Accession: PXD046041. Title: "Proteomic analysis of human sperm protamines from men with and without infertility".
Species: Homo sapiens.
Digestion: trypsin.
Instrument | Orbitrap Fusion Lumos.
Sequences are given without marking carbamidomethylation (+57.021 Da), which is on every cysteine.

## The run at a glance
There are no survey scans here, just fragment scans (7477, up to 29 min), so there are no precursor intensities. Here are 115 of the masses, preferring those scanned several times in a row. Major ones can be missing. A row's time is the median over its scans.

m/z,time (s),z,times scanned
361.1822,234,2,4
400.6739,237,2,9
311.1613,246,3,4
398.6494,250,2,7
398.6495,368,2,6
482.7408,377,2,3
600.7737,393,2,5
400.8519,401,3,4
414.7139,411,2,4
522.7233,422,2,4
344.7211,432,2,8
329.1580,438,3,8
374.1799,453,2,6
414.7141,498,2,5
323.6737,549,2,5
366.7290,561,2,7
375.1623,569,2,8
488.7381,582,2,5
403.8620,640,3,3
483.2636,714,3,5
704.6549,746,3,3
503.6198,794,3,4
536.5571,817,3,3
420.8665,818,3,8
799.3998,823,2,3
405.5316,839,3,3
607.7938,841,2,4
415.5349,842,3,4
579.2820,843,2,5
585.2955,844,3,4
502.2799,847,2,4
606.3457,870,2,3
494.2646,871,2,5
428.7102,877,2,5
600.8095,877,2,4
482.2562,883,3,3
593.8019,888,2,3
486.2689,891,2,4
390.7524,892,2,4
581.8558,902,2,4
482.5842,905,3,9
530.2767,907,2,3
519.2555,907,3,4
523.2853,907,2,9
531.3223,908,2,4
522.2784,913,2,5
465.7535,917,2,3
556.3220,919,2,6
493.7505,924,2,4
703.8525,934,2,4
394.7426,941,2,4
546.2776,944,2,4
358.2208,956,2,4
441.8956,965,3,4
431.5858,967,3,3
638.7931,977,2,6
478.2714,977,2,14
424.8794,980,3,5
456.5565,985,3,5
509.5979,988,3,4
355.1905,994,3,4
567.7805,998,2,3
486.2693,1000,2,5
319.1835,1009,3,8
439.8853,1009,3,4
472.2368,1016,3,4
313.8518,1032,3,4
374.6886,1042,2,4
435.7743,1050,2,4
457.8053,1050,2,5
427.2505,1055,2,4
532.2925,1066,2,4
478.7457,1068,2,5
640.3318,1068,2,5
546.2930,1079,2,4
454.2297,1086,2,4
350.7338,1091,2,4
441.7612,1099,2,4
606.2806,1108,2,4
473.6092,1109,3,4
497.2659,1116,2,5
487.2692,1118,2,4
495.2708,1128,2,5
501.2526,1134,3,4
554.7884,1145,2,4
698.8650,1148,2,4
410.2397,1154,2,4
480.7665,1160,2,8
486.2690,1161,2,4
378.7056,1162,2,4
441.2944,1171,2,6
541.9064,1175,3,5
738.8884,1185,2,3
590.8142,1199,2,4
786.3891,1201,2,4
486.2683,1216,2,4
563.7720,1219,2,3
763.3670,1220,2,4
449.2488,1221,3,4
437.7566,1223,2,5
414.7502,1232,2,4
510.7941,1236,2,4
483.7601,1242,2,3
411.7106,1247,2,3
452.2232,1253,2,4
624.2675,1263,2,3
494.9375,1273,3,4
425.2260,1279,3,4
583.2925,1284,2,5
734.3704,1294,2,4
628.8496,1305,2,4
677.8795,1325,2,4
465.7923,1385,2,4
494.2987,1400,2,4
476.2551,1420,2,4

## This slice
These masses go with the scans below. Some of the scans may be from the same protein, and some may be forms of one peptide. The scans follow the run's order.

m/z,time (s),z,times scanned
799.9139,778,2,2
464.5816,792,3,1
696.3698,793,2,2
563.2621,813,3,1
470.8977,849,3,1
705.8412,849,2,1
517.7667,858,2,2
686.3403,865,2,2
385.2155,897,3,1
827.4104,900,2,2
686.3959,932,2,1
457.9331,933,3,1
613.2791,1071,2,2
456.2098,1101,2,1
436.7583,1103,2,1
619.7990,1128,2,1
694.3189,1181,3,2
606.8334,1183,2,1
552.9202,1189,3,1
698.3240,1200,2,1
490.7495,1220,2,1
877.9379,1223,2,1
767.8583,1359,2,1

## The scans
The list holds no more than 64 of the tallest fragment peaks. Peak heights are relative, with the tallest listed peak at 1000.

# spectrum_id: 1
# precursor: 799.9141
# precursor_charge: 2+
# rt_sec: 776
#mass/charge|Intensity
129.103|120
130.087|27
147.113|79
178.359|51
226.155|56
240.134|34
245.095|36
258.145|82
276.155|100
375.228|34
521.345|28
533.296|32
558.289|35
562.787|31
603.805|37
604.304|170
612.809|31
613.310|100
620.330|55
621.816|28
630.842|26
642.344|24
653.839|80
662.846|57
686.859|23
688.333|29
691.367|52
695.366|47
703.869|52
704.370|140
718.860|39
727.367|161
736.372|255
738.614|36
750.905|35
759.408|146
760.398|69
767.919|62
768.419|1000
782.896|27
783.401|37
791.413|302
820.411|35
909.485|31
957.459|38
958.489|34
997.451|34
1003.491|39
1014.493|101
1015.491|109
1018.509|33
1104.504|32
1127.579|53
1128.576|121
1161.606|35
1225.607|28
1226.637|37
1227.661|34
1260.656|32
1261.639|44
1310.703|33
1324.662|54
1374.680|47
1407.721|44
Call: KPM(ox)VLGHEASGTVEK - 99%
Peak assignments: 147.113: y1; 276.155: y2; 375.228: y3; 533.296: y5; 620.330: y6; 691.367: y7; 820.411: y8; 957.459: y9; 1014.493: y10; 1127.579: y11; 1226.637: y12; 226.155: b2; 612.809: b12++; 129.103: y1-H2O; 130.087: y1-NH3; 258.145: y2-H2O; 997.451: y10-NH3; 727.367: y14-NH3++; 521.345: b5-CH4SO; 603.805: b12-H2O++; 604.304: b12-NH3++; 653.839: b13-NH3++; 767.919: parent-CH4SO++; 791.413: parent-NH3++; 1015.491: y10 M+1

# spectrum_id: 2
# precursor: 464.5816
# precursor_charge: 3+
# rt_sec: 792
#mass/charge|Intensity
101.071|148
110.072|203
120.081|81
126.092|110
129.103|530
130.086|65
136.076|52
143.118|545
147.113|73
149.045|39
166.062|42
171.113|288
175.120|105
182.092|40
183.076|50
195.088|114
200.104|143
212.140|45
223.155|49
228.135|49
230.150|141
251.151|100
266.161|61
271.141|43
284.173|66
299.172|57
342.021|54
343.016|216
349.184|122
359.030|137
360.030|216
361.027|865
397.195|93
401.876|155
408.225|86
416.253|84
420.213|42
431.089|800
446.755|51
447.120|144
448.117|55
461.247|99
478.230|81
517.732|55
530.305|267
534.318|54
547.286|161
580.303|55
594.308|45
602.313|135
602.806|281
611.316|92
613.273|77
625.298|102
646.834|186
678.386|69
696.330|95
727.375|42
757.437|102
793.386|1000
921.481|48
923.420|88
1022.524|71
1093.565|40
Call: VAQATKPAFESSR - 99%
Peak assignments: 175.120: y1; 349.184: y3; 478.230: y4; 625.298: y5; 696.330: y6; 793.386: y7; 397.195: y7++; 921.481: y8; 461.247: y8++; 1022.524: y9; 1093.565: y10; 547.286: y10++; 611.316: y11++; 646.834: y12++; 171.113: b2; 299.172: b3; 602.313: y11-H2O++; 602.806: y11-NH3++; 143.118: a2; 271.141: AQA internal; 101.071: Imm-Q; 120.081: Imm-F

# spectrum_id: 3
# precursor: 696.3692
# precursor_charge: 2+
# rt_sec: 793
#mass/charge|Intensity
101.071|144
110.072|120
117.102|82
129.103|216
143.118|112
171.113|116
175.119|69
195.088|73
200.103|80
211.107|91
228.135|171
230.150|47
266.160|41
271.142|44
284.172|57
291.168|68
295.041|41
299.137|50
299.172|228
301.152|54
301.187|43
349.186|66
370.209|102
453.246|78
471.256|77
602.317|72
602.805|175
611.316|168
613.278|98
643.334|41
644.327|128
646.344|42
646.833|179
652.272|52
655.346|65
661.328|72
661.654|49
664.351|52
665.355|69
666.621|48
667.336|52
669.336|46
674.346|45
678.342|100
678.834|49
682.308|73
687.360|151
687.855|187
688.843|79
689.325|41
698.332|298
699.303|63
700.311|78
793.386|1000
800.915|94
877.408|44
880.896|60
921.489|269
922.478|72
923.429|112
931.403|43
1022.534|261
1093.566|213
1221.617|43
The same neutral mass as scan 2, in a different charge state and at about the same time. Shared peaks include that scan's y1, y3, y7, y8, y9, y10, y11++ and y12++.
Call: VAQATKPAFESSR - 99%
Peak assignments: 175.119: y1; 349.186: y3; 793.386: y7; 921.489: y8; 1022.534: y9; 1093.566: y10; 1221.617: y11; 611.316: y11++; 646.833: y12++; 171.113: b2; 299.172: b3; 370.209: b4; 471.256: b5; 602.317: y11-H2O++; 602.805: y11-NH3++; 453.246: b5-H2O; 143.118: a2; 687.360: parent-H2O++; 687.855: parent-NH3++; 200.103: AQ internal; 230.150: TK internal; 271.142: AQA internal; 301.152: QAT internal; 301.187: ATK internal; 101.071: Imm-Q

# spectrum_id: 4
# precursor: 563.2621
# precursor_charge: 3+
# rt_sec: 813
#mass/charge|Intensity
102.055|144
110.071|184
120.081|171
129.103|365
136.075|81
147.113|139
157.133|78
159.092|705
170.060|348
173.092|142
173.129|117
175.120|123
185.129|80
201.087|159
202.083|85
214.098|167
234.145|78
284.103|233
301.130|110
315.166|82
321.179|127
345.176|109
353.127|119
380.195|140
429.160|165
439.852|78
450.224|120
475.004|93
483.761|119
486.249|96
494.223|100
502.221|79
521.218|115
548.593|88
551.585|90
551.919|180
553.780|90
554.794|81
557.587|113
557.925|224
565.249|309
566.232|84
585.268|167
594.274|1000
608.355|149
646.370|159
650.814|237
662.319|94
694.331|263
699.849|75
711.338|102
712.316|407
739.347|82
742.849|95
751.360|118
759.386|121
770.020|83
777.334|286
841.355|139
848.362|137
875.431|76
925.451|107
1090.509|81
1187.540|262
Call: WNSLPSEN(deam)HKEM(ox)AK - 95%
Peak assignments: 147.113: y1; 494.223: y4; 759.386: y6; 380.195: y6++; 502.221: y8++; 1187.540: y10; 594.274: y10++; 650.814: y11++; 694.331: y12++; 751.360: y13++; 301.130: b2; 129.103: y1-H2O; 585.268: y10-H2O++; 742.849: y13-NH3++; 284.103: b2-NH3; 557.587: parent-NH3+++; 315.166: NSL internal; 429.160: PSEN(deam) internal; 102.055: Imm-E; 110.071: Imm-H; 159.092: Imm-W; 557.925: parent-NH3+++ M+1

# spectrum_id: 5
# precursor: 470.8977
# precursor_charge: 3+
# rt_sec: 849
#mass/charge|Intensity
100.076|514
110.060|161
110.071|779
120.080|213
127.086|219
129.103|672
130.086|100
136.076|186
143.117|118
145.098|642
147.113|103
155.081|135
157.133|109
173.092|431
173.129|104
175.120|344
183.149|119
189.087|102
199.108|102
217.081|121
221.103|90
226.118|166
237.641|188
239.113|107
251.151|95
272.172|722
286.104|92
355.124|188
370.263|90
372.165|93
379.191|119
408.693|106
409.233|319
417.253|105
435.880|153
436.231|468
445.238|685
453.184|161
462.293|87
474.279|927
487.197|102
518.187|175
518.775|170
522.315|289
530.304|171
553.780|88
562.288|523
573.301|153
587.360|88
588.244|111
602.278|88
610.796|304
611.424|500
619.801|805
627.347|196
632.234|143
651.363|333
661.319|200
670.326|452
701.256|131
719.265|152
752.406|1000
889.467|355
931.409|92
Call: ATDSFHTELHPR - 99%
Peak assignments: 175.120: y1; 272.172: y2; 409.233: y3; 522.315: y4; 651.363: y5; 752.406: y6; 889.467: y7; 445.238: y7++; 518.775: y8++; 562.288: y9++; 619.801: y10++; 670.326: y11++; 173.092: b2; 436.231: y7-H2O++; 553.780: y9-NH3++; 610.796: y10-H2O++; 661.319: y11-H2O++; 155.081: b2-H2O; 145.098: a2; 189.087: TD-CO internal; 217.081: TD internal; 221.103: HT-H2O internal; 239.113: HT internal; 251.151: LH internal; 372.165: SFH internal; 487.197: DSFH internal; 110.071: Imm-H; 120.080: Imm-F

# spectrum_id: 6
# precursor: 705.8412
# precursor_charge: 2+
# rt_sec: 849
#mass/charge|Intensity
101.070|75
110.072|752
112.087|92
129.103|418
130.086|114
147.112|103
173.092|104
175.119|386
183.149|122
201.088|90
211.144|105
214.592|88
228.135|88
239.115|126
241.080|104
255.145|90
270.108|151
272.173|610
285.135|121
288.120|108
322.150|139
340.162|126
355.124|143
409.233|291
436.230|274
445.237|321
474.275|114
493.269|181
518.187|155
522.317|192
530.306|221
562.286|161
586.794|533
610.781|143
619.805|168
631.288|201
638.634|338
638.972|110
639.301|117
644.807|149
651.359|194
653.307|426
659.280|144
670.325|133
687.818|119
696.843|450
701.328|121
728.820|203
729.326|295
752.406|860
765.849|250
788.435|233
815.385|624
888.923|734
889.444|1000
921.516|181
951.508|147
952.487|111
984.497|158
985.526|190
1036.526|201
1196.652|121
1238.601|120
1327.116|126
Same neutral mass as scan 5, in a different charge state and at about the same time. The peaks in common include scan 5's y3, y4, y5, y6, y7++, y9++, y10++ and y11++.
Call: ATDSFHTELHPR - 99%
Peak assignments: 175.119: y1; 272.173: y2; 409.233: y3; 522.317: y4; 651.359: y5; 752.406: y6; 445.237: y7++; 1036.526: y8; 562.286: y9++; 1238.601: y10; 619.805: y10++; 670.325: y11++; 173.092: b2; 288.120: b3; 659.280: b6; 255.145: y2-NH3; 436.230: y7-H2O++; 270.108: b3-H2O; 631.288: a6; 696.843: parent-H2O++; 110.072: Imm-H; 112.087: Imm-R-NH3

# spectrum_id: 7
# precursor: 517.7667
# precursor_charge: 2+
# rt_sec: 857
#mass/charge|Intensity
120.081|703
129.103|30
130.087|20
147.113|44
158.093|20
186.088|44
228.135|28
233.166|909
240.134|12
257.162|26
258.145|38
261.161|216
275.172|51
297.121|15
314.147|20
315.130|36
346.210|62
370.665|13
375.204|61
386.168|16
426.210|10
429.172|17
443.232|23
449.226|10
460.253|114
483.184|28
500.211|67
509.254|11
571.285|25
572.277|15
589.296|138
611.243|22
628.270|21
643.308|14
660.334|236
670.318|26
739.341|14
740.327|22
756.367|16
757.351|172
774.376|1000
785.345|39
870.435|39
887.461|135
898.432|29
Call: FLNAENAQK - 99%
Peak assignments: 147.113: y1; 275.172: y2; 346.210: y3; 460.253: y4; 589.296: y5; 660.334: y6; 774.376: y7; 887.461: y8; 261.161: b2; 375.204: b3; 129.103: y1-H2O; 130.087: y1-NH3; 257.162: y2-H2O; 258.145: y2-NH3; 571.285: y5-H2O; 643.308: y6-NH3; 756.367: y7-H2O; 757.351: y7-NH3; 870.435: y8-NH3; 233.166: a2; 509.254: parent-NH3++; 158.093: NA-CO internal; 186.088: NA internal; 228.135: LN internal; 297.121: NAE-H2O internal; 314.147: NAQ internal; 315.130: NAE internal; 386.168: AENA internal; 429.172: NAEN internal; 120.081: Imm-F

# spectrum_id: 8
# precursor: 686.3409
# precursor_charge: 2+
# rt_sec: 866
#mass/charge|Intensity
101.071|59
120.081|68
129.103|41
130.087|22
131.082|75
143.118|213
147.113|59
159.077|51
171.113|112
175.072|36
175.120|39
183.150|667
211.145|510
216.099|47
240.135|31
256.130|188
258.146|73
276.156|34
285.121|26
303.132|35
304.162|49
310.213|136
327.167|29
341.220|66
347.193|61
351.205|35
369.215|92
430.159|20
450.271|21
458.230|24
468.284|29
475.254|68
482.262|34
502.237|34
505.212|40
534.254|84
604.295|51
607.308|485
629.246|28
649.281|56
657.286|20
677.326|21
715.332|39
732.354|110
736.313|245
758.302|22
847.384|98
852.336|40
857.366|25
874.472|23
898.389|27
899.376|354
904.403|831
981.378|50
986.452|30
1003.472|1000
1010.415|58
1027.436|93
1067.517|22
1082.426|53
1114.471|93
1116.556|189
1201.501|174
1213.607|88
Call: SAPIVGDQEQAEK - 99%
Peak assignments: 147.113: y1; 276.156: y2; 347.193: y3; 475.254: y4; 604.295: y5; 732.354: y6; 847.384: y7; 904.403: y8; 1003.472: y9; 502.237: y9++; 1116.556: y10; 1213.607: y11; 607.308: y11++; 159.077: b2; 256.130: b3; 369.215: b4; 468.284: b5; 129.103: y1-H2O; 130.087: y1-NH3; 258.146: y2-H2O; 458.230: y4-NH3; 715.332: y6-NH3; 986.452: y9-NH3; 351.205: b4-H2O; 450.271: b5-H2O; 131.082: a2; 341.220: a4; 183.150: PI-CO internal; 211.145: PI internal; 310.213: PIV internal; 430.159: GDQE internal; 482.262: PIVGD internal; 101.071: Imm-Q

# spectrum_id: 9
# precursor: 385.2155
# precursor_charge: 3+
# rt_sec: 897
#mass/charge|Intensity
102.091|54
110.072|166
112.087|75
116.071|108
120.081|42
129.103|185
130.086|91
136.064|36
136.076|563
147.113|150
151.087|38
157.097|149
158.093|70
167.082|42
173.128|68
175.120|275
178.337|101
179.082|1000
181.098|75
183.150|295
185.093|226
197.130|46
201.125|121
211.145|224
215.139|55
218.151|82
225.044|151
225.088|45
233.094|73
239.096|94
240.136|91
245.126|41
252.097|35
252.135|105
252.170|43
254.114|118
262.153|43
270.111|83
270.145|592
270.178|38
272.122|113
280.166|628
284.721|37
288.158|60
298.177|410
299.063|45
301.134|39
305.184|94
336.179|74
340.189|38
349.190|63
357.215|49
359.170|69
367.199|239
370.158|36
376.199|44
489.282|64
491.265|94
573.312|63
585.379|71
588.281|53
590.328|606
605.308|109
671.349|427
Call: unknown

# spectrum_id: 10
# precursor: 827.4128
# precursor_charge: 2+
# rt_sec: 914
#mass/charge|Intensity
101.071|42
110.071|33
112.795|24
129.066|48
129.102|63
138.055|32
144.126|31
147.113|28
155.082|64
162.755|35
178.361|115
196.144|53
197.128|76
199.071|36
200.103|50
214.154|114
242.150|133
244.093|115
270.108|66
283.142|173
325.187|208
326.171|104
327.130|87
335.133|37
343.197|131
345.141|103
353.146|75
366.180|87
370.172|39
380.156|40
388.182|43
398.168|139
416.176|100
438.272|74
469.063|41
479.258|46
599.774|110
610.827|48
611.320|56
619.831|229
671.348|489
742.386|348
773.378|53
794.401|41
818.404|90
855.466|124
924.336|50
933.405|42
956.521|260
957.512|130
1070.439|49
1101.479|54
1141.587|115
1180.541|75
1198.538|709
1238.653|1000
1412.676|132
Call: GADTAPGQTIAPTGGSPR - 99%
Peak assignments: 671.348: y7; 742.386: y8; 855.466: y9; 956.521: y10; 1141.587: y12; 1238.653: y13; 619.831: y13++; 129.066: b2; 244.093: b3; 345.141: b4; 416.176: b5; 610.827: y13-H2O++; 611.320: y13-NH3++; 327.130: b4-H2O; 398.168: b5-H2O; 101.071: a2; 388.182: a5; 818.404: parent-H2O++; 155.082: PG internal; 283.142: PGQ internal; 325.187: QTI-H2O internal; 343.197: QTI internal

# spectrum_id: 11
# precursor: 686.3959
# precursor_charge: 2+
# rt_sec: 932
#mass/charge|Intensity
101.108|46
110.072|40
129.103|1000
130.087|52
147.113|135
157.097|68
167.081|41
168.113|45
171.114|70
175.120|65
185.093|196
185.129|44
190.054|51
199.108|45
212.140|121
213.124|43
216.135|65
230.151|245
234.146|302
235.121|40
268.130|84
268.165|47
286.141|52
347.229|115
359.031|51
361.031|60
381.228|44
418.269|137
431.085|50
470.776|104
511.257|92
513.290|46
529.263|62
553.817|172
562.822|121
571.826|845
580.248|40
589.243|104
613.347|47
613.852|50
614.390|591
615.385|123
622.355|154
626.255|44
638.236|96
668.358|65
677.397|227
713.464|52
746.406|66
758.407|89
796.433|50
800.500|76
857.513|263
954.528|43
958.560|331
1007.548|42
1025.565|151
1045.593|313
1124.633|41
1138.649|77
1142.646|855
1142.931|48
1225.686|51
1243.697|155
Call: KTPSTGSVPVALSK - 99%
Peak assignments: 147.113: y1; 234.146: y2; 347.229: y3; 418.269: y4; 614.390: y6; 713.464: y7; 800.500: y8; 857.513: y9; 958.560: y10; 1045.593: y11; 1142.646: y12; 571.826: y12++; 1243.697: y13; 622.355: y13++; 230.151: b2; 758.407: b8; 954.528: b10; 1025.565: b11; 513.290: b11++; 1138.649: b12; 1225.686: b13; 613.347: b13++; 129.103: y1-H2O; 130.087: y1-NH3; 216.135: y2-H2O; 470.776: y10-H2O++; 1124.633: y12-H2O; 562.822: y12-H2O++; 212.140: b2-H2O; 213.124: b2-NH3; 1007.548: b11-H2O; 101.108: a1; 677.397: parent-H2O++; 157.097: PS-CO internal; 167.081: PS-H2O internal; 171.114: VA internal; 185.093: PS internal; 185.129: AL internal; 199.108: TP internal; 268.130: TPS-H2O internal; 268.165: PVA internal; 286.141: TPS internal; 529.263: PSTGSV internal; 613.852: b13++ M+1

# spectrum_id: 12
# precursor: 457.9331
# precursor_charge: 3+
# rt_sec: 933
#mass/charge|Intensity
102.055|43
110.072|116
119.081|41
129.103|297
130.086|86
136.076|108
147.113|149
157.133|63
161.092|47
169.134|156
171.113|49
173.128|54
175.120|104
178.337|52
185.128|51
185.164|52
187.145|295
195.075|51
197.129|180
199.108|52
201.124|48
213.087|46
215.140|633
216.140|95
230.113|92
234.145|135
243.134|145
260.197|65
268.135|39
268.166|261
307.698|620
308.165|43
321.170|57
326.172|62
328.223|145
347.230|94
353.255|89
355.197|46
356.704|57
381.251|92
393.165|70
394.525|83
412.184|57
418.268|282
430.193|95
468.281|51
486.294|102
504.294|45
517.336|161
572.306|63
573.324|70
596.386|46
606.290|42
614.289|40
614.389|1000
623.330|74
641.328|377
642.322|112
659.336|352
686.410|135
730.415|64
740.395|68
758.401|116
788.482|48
Same neutral mass as scan 11, in a different charge state and at about the same time. Recurring here: that scan's b8, y1, y2, y3, y4 and y6.
Call: KTPSTGSVPVALSK - 99%
Peak assignments: 147.113: y1; 234.145: y2; 347.230: y3; 418.268: y4; 517.336: y5; 614.389: y6; 307.698: y6++; 572.306: b6; 659.336: b7; 758.401: b8; 129.103: y1-H2O; 130.086: y1-NH3; 201.124: y4-NH3++; 596.386: y6-H2O; 199.108: b4-NH3++; 641.328: b7-H2O; 321.170: b7-H2O++; 740.395: b8-H2O; 730.415: a8; 157.133: AL-CO internal; 169.134: VP-CO internal; 171.113: VA internal; 185.128: AL internal; 197.129: VP internal; 268.166: PVA internal; 381.251: PVAL internal; 430.193: PSTGS internal; 468.281: PVALS internal

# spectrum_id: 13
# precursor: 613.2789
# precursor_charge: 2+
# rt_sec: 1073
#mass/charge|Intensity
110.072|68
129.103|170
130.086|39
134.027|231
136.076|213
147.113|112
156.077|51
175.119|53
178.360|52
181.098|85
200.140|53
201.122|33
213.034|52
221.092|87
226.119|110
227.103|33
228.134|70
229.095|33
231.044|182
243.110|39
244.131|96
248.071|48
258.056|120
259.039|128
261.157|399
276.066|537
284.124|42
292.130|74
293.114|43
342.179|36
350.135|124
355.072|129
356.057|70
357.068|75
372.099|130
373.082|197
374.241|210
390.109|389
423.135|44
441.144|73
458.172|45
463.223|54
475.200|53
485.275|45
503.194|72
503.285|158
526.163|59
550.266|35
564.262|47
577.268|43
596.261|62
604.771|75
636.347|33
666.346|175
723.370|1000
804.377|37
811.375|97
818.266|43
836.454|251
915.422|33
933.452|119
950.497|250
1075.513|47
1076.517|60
Call: CN(deam)NLGYEINK - 99%
Peak assignments: 147.113: y1; 261.157: y2; 374.241: y3; 503.285: y4; 666.346: y5; 723.370: y6; 836.454: y7; 950.497: y8; 276.066: b2; 390.109: b3; 503.194: b4; 129.103: y1-H2O; 130.086: y1-NH3; 244.131: y2-NH3; 485.275: y4-H2O; 258.056: b2-H2O; 259.039: b2-NH3; 372.099: b3-H2O; 373.082: b3-NH3; 248.071: a2; 475.200: a4; 604.771: parent-NH3++; 200.140: NL-CO internal; 221.092: GY internal; 228.134: NL internal; 293.114: YE internal; 350.135: GYE internal; 463.223: LGYE internal; 136.076: Imm-Y

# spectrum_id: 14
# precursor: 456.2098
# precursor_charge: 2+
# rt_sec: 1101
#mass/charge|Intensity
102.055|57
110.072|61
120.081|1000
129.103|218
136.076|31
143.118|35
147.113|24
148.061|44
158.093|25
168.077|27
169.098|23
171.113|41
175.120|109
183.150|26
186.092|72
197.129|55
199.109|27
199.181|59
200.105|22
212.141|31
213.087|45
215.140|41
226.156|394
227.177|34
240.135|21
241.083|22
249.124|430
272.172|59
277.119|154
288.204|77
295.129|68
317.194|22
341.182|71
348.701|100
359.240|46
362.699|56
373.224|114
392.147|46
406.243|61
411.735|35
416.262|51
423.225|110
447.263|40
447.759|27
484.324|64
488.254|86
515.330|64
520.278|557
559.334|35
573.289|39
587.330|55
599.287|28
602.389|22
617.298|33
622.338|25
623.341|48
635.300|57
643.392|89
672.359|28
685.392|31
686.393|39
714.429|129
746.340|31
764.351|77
Call: FEDPKFE - 98%
Peak assignments: 148.061: y1; 295.129: y2; 423.225: y3; 520.278: y4; 635.300: y5; 277.119: b2; 392.147: b3; 617.298: b5; 599.287: b5-H2O; 249.124: a2; 213.087: DP internal; 226.156: PK internal; 341.182: DPK internal; 373.224: PKF internal; 488.254: DPKF internal; 102.055: Imm-E; 120.081: Imm-F

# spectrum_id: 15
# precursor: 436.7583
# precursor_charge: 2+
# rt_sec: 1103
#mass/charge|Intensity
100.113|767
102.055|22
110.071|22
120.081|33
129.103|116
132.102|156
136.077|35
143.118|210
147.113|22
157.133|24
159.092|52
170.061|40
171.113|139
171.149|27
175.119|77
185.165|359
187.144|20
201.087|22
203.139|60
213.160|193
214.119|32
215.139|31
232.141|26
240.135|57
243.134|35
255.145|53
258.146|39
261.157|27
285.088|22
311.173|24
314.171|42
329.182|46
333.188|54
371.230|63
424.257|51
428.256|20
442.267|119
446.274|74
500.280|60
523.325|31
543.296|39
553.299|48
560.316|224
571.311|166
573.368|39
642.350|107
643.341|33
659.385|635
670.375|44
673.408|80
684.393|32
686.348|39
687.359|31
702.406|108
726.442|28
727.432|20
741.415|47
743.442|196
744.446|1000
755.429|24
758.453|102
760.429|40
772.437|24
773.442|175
Call: VAEKLEAL - 99%
Peak assignments: 132.102: y1; 203.139: y2; 573.368: y5; 702.406: y6; 773.442: y7; 171.113: b2; 428.256: b4; 670.375: b6; 741.415: b7; 314.171: y3-H2O; 684.393: y6-H2O; 755.429: y7-H2O; 523.325: b5-H2O; 143.118: a2; 102.055: Imm-E

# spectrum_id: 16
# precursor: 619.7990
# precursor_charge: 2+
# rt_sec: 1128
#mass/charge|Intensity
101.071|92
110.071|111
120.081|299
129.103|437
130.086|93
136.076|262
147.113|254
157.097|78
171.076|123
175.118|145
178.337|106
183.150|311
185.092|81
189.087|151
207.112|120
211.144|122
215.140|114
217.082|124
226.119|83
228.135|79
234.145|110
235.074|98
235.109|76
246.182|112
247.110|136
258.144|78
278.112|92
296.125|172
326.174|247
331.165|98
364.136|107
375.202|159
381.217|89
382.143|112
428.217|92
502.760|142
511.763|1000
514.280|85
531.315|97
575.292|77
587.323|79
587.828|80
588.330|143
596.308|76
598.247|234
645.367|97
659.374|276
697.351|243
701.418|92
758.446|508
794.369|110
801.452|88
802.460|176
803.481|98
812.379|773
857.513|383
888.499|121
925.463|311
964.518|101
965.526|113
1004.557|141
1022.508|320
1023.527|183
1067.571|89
Call: ESPLDTTNFSK - 99%
Peak assignments: 147.113: y1; 234.145: y2; 381.217: y3; 596.308: y5; 697.351: y6; 812.379: y7; 925.463: y8; 1022.508: y9; 511.763: y9++; 217.082: b2; 129.103: y1-H2O; 130.086: y1-NH3; 794.369: y7-H2O; 502.760: y9-H2O++; 296.125: b3-H2O; 189.087: a2; 120.081: Imm-F

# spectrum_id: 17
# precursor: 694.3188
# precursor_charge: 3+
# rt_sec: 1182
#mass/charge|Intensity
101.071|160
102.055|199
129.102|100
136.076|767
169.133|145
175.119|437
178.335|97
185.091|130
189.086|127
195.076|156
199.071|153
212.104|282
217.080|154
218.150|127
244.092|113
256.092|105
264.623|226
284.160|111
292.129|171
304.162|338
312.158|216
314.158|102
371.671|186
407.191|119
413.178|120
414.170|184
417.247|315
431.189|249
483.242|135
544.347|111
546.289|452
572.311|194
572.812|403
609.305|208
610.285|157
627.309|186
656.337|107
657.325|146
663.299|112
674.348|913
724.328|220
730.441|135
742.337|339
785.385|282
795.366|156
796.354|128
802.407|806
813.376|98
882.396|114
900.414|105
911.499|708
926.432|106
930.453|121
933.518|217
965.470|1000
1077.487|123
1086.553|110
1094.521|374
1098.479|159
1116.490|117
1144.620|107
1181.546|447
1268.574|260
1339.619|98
Call: QTSGGPVDASSEYQQELER - 99%
Peak assignments: 175.119: y1; 304.162: y2; 417.247: y3; 546.289: y4; 674.348: y5; 802.407: y6; 965.470: y7; 483.242: y7++; 1094.521: y8; 1181.546: y9; 1268.574: y10; 1339.619: y11; 926.432: y17++; 431.189: b5; 627.309: b7; 742.337: b8; 813.376: b9; 900.414: b10; 1116.490: b12; 656.337: y5-H2O; 657.325: y5-NH3; 785.385: y6-NH3; 1077.487: y8-NH3; 212.104: b2-H2O; 413.178: b5-H2O; 609.305: b7-H2O; 610.285: b7-NH3; 724.328: b8-H2O; 795.366: b9-H2O; 796.354: b9-NH3; 882.396: b10-H2O; 1098.479: b12-H2O; 101.071: a1; 189.086: TS internal; 199.071: SE-H2O internal; 217.080: SE internal; 292.129: YQ internal; 312.158: PVD internal; 102.055: Imm-E; 136.076: Imm-Y

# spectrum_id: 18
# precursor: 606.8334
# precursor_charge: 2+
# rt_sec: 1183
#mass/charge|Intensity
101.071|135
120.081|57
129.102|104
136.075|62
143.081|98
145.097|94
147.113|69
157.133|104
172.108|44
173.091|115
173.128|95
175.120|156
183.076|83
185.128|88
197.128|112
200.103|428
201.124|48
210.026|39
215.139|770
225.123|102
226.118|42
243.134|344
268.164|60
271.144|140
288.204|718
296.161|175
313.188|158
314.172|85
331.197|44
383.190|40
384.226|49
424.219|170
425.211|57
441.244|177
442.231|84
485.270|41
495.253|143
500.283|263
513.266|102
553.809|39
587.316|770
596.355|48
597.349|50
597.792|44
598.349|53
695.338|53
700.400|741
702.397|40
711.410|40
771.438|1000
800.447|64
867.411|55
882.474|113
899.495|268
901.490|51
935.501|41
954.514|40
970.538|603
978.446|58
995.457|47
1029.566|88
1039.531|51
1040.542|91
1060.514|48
Call: EIAQAISPDLR - 99%
Peak assignments: 175.120: y1; 288.204: y2; 500.283: y4; 587.316: y5; 700.400: y6; 771.438: y7; 899.495: y8; 970.538: y9; 243.134: b2; 314.172: b3; 442.231: b4; 513.266: b5; 882.474: y8-NH3; 441.244: y8-H2O++; 225.123: b2-H2O; 296.161: b3-H2O; 424.219: b4-H2O; 495.253: b5-H2O; 215.139: a2; 485.270: a5; 157.133: IA-CO internal; 172.108: AQ-CO internal; 173.128: IS-CO internal; 185.128: IA internal; 200.103: AQ internal; 201.124: IS internal; 313.188: IAQ internal; 384.226: IAQA internal; 101.071: Imm-Q

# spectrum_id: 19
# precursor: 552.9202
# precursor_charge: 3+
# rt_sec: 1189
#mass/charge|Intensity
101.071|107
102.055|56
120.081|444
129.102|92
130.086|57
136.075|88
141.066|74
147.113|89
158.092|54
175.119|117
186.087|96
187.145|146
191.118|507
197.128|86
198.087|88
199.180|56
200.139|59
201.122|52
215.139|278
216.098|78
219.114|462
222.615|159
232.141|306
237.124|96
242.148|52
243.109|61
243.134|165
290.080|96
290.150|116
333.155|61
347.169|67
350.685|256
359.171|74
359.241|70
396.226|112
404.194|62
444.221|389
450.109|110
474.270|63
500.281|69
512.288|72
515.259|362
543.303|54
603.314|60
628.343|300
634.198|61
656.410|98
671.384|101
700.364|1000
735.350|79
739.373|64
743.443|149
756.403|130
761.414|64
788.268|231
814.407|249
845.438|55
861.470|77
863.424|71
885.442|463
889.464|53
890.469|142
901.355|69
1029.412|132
Call: CQ(deam)CPSPGLQLAPDGR - 99%
Peak assignments: 175.119: y1; 232.141: y2; 347.169: y3; 444.221: y4; 222.615: y4++; 515.259: y5; 628.343: y6; 756.403: y7; 512.288: y10++; 290.080: b2; 450.109: b3; 634.198: b5; 788.268: b7; 901.355: b8; 1029.412: b9; 158.092: y1-NH3; 739.373: y7-NH3; 396.226: PGLQ internal; 101.071: Imm-Q

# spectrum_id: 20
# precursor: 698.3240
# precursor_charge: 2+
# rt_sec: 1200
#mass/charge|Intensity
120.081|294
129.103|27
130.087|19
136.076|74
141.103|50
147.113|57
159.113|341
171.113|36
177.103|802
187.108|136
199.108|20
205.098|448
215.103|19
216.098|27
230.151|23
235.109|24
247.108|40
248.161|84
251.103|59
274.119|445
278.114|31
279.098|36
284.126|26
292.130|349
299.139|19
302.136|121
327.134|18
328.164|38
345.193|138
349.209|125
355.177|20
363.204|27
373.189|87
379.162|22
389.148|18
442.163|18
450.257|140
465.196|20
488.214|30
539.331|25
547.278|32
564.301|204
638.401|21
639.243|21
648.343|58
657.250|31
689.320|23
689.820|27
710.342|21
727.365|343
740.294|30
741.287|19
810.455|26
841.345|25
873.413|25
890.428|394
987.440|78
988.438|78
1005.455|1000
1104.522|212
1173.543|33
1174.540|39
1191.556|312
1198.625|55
Call: GFSVDYYNTTTK - 99%
Peak assignments: 147.113: y1; 248.161: y2; 349.209: y3; 450.257: y4; 564.301: y5; 727.365: y6; 890.428: y7; 1005.455: y8; 1104.522: y9; 1191.556: y10; 205.098: b2; 292.130: b3; 129.103: y1-H2O; 130.087: y1-NH3; 230.151: y2-H2O; 547.278: y5-NH3; 710.342: y6-NH3; 355.177: y6-H2O++; 987.440: y8-H2O; 988.438: y8-NH3; 1173.543: y10-H2O; 1174.540: y10-NH3; 274.119: b3-H2O; 373.189: b4-H2O; 488.214: b5-H2O; 177.103: a2; 689.320: parent-H2O++; 689.820: parent-NH3++; 159.113: SV-CO internal; 187.108: SV internal; 215.103: VD internal; 216.098: NT internal; 235.109: FS internal; 251.103: DY-CO internal; 278.114: YN internal; 279.098: DY internal; 284.126: SVD-H2O internal; 299.139: YY-CO internal; 302.136: SVD internal; 327.134: YY internal; 379.162: YNT internal; 442.163: DYY internal; 465.196: SVDY internal; 120.081: Imm-F; 136.076: Imm-Y

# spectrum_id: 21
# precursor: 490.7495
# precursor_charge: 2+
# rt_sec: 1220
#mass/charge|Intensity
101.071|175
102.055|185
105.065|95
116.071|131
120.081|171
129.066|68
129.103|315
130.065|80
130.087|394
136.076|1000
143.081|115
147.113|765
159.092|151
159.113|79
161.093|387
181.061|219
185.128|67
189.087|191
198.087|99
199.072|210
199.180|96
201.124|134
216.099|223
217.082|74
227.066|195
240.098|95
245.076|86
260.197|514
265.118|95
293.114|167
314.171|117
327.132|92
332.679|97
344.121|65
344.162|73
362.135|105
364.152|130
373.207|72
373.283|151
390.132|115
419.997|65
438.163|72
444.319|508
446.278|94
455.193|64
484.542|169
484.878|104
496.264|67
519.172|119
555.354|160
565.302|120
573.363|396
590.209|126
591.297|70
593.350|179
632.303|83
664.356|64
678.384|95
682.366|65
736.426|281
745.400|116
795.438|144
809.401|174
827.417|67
Call: EDYEALIK - 98%
Peak assignments: 147.113: y1; 260.197: y2; 373.283: y3; 444.319: y4; 573.363: y5; 736.426: y6; 245.076: b2; 129.103: y1-H2O; 130.087: y1-NH3; 555.354: y5-H2O; 227.066: b2-H2O; 390.132: b3-H2O; 519.172: b4-H2O; 590.209: b5-H2O; 102.055: a1; 217.082: a2; 185.128: AL internal; 265.118: YE-CO internal; 293.114: YE internal; 314.171: EAL internal; 364.152: YEA internal; 136.076: Imm-Y

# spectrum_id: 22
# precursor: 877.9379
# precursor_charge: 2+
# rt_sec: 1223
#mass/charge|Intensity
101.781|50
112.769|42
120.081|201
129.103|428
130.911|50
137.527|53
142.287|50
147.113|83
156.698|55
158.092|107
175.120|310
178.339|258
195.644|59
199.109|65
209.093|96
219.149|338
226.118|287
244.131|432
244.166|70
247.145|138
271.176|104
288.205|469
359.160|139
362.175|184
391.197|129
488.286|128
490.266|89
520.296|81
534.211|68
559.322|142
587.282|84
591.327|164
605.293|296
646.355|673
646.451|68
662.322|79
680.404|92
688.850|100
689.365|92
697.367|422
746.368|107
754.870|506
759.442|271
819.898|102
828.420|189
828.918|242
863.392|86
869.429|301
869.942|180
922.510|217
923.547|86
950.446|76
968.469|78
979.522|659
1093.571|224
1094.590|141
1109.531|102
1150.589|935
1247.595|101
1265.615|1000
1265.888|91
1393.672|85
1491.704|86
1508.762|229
Call: VFDKDGNGYISAAELR - 99%
Peak assignments: 175.120: y1; 288.205: y2; 488.286: y4; 559.322: y5; 646.355: y6; 759.442: y7; 922.510: y8; 979.522: y9; 1093.571: y10; 1150.589: y11; 1265.615: y12; 697.367: y13++; 1508.762: y14; 754.870: y14++; 828.420: y15++; 247.145: b2; 362.175: b3; 490.266: b4; 605.293: b5; 662.322: b6; 1109.531: b10; 158.092: y1-NH3; 271.176: y2-NH3; 1247.595: y12-H2O; 688.850: y13-NH3++; 1491.704: y14-NH3; 746.368: y14-NH3++; 819.898: y15-NH3++; 587.282: b5-H2O; 219.149: a2; 869.429: parent-NH3++; 244.131: DK internal; 359.160: DKD internal; 391.197: FDK internal; 120.081: Imm-F; 828.918: y15++ M+1

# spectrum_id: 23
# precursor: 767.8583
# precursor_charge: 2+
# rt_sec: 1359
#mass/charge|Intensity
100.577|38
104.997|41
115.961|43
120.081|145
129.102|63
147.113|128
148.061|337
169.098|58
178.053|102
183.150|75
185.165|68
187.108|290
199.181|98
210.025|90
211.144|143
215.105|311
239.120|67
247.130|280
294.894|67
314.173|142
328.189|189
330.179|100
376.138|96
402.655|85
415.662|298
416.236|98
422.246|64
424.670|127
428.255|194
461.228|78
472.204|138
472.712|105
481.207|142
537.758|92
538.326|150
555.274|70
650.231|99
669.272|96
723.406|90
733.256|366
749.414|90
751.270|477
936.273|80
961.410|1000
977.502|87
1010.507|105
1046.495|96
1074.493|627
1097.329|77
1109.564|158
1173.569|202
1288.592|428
Call: HSDYM(ox)TPLLVDVE - 99%
Peak assignments: 148.061: y1; 247.130: y2; 461.228: y4; 650.231: b5; 751.270: b6; 376.138: b6++; 424.670: b7++; 961.410: b8; 481.207: b8++; 1074.493: b9; 537.758: b9++; 1173.569: b10; 1288.592: b11; 733.256: b6-H2O; 415.662: b7-H2O++; 472.204: b8-H2O++; 1109.564: b10-CH4SO; 1046.495: a9; 183.150: PL-CO internal; 187.108: VD-CO internal; 211.144: PL internal; 215.105: VD internal; 314.173: VDV internal; 328.189: LVD internal; 538.326: PLLVD internal

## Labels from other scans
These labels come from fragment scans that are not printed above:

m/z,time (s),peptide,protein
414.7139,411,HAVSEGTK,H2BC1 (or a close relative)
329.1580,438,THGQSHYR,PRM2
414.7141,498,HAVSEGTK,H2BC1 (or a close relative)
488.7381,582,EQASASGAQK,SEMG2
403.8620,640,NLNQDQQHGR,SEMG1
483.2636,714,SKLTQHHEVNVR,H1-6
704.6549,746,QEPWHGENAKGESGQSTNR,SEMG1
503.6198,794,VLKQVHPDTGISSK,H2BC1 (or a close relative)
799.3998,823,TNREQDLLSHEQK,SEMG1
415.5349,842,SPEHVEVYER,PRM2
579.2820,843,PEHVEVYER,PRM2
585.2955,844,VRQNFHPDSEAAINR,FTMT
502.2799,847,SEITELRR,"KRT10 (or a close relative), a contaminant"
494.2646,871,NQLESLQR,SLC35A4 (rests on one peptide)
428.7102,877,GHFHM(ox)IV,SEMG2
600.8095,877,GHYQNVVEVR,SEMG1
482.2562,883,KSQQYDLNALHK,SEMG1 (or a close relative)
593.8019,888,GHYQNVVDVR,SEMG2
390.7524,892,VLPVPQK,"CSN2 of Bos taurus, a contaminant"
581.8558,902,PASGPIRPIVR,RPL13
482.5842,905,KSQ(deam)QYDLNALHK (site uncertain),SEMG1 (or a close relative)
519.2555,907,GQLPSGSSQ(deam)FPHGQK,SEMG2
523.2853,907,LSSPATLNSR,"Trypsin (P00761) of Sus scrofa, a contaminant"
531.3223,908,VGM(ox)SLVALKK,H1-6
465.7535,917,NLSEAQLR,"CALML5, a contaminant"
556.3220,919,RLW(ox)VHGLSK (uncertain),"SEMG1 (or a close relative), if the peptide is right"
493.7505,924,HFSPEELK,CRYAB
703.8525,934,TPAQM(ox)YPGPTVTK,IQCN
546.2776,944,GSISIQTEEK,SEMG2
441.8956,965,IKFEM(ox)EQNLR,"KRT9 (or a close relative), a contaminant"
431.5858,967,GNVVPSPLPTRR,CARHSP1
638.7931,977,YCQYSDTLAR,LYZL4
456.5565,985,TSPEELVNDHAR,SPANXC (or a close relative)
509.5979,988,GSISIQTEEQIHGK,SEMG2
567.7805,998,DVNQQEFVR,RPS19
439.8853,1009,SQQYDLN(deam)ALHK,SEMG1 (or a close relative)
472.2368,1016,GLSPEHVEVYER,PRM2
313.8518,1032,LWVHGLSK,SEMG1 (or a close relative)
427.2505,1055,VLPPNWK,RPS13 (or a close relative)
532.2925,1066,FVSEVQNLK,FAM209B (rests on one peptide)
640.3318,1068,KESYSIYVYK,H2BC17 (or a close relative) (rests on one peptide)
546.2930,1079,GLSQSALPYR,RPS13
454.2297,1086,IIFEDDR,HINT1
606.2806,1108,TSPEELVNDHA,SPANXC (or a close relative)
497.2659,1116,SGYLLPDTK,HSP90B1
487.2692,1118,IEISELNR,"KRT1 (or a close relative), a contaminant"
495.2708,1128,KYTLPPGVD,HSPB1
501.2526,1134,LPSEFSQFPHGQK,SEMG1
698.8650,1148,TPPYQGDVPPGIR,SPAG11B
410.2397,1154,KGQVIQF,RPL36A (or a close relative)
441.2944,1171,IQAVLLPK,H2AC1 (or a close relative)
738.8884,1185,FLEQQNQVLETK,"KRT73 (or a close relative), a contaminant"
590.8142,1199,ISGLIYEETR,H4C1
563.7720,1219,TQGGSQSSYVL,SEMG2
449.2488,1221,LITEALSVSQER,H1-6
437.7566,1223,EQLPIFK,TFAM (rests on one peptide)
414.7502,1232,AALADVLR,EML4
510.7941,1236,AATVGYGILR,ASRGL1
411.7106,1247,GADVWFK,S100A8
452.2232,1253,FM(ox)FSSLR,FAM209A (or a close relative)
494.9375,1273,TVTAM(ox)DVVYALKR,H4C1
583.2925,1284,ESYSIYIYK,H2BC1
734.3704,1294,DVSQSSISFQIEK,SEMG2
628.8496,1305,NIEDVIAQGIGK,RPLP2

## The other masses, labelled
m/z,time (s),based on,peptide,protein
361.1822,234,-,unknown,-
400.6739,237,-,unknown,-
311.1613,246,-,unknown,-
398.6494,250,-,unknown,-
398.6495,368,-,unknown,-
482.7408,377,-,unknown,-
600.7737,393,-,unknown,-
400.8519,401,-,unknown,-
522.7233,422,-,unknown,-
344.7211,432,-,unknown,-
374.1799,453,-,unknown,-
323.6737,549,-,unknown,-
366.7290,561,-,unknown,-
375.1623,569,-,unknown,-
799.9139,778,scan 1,KPM(ox)VLGHEASGTVEK,SORD
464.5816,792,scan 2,VAQATKPAFESSR,RBMXL2
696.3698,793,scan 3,VAQATKPAFESSR,RBMXL2
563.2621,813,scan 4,WNSLPSEN(deam)HKEM(ox)AK,TOMM34
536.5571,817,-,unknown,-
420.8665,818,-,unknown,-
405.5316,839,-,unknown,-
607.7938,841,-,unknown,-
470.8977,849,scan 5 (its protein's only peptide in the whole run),ATDSFHTELHPR,DKKL1 (rests on one peptide)
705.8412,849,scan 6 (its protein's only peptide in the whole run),ATDSFHTELHPR,DKKL1 (rests on one peptide)
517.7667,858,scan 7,FLNAENAQK,RANBP1
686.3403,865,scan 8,SAPIVGDQEQAEK,AKAP3
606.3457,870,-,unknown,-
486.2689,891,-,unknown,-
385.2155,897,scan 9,unknown,-
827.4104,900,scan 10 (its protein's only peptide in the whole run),GADTAPGQTIAPTGGSPR,Putative POM121-like protein 1-like (A6NNC1) (rests on one peptide)
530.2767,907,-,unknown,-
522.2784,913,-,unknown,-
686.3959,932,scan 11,KTPSTGSVPVALSK,TMEM190
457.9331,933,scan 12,KTPSTGSVPVALSK,TMEM190
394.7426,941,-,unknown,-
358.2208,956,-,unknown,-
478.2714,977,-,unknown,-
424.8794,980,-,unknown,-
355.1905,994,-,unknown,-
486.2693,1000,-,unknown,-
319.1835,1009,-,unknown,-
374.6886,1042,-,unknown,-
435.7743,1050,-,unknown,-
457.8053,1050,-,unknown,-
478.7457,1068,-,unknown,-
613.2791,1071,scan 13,CN(deam)NLGYEINK,LPL
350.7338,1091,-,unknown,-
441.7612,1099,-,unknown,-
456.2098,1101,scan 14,FEDPKFE,ATP5PF
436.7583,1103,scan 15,VAEKLEAL,RANBP1
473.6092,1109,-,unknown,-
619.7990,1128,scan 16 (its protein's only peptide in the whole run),ESPLDTTNFSK,POLI (rests on one peptide)
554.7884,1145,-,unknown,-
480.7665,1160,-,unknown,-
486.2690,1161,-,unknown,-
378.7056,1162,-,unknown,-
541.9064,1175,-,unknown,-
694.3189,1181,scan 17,QTSGGPVDASSEYQQELER,ATP5PF
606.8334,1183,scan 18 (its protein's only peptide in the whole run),EIAQAISPDLR,H3Y1 (or a close relative) (rests on one peptide)
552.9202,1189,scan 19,CQ(deam)CPSPGLQLAPDGR,NPNT
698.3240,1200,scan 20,GFSVDYYNTTTK,AKAP3
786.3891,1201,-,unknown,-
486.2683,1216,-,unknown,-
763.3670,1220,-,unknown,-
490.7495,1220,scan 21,EDYEALIK,CCDC63 (or a close relative)
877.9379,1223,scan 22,VFDKDGNGYISAAELR,CALM1
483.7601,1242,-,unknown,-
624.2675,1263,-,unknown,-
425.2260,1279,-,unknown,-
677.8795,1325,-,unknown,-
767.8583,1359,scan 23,HSDYM(ox)TPLLVDVE,CIMAP1A
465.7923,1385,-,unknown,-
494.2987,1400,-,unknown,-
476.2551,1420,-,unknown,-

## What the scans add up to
- Scans 7 and 15: 2 peptides of Ran-specific GTPase-activating protein (RANBP1, P43487). These scans cover residues 142-150 and 180-187 of its 201 residues.
- Scans 8 and 20: 2 peptides of A-kinase anchor protein 3 (AKAP3, O75969). These scans cover residues 80-91 and 575-587 of its 853 residues.
- Scans 14 and 17: 2 peptides of ATP synthase peripheral stalk subunit F6, mitochondrial (ATP5PF, P18859). These scans cover residues 55-73 and 95-101 of its 108 residues.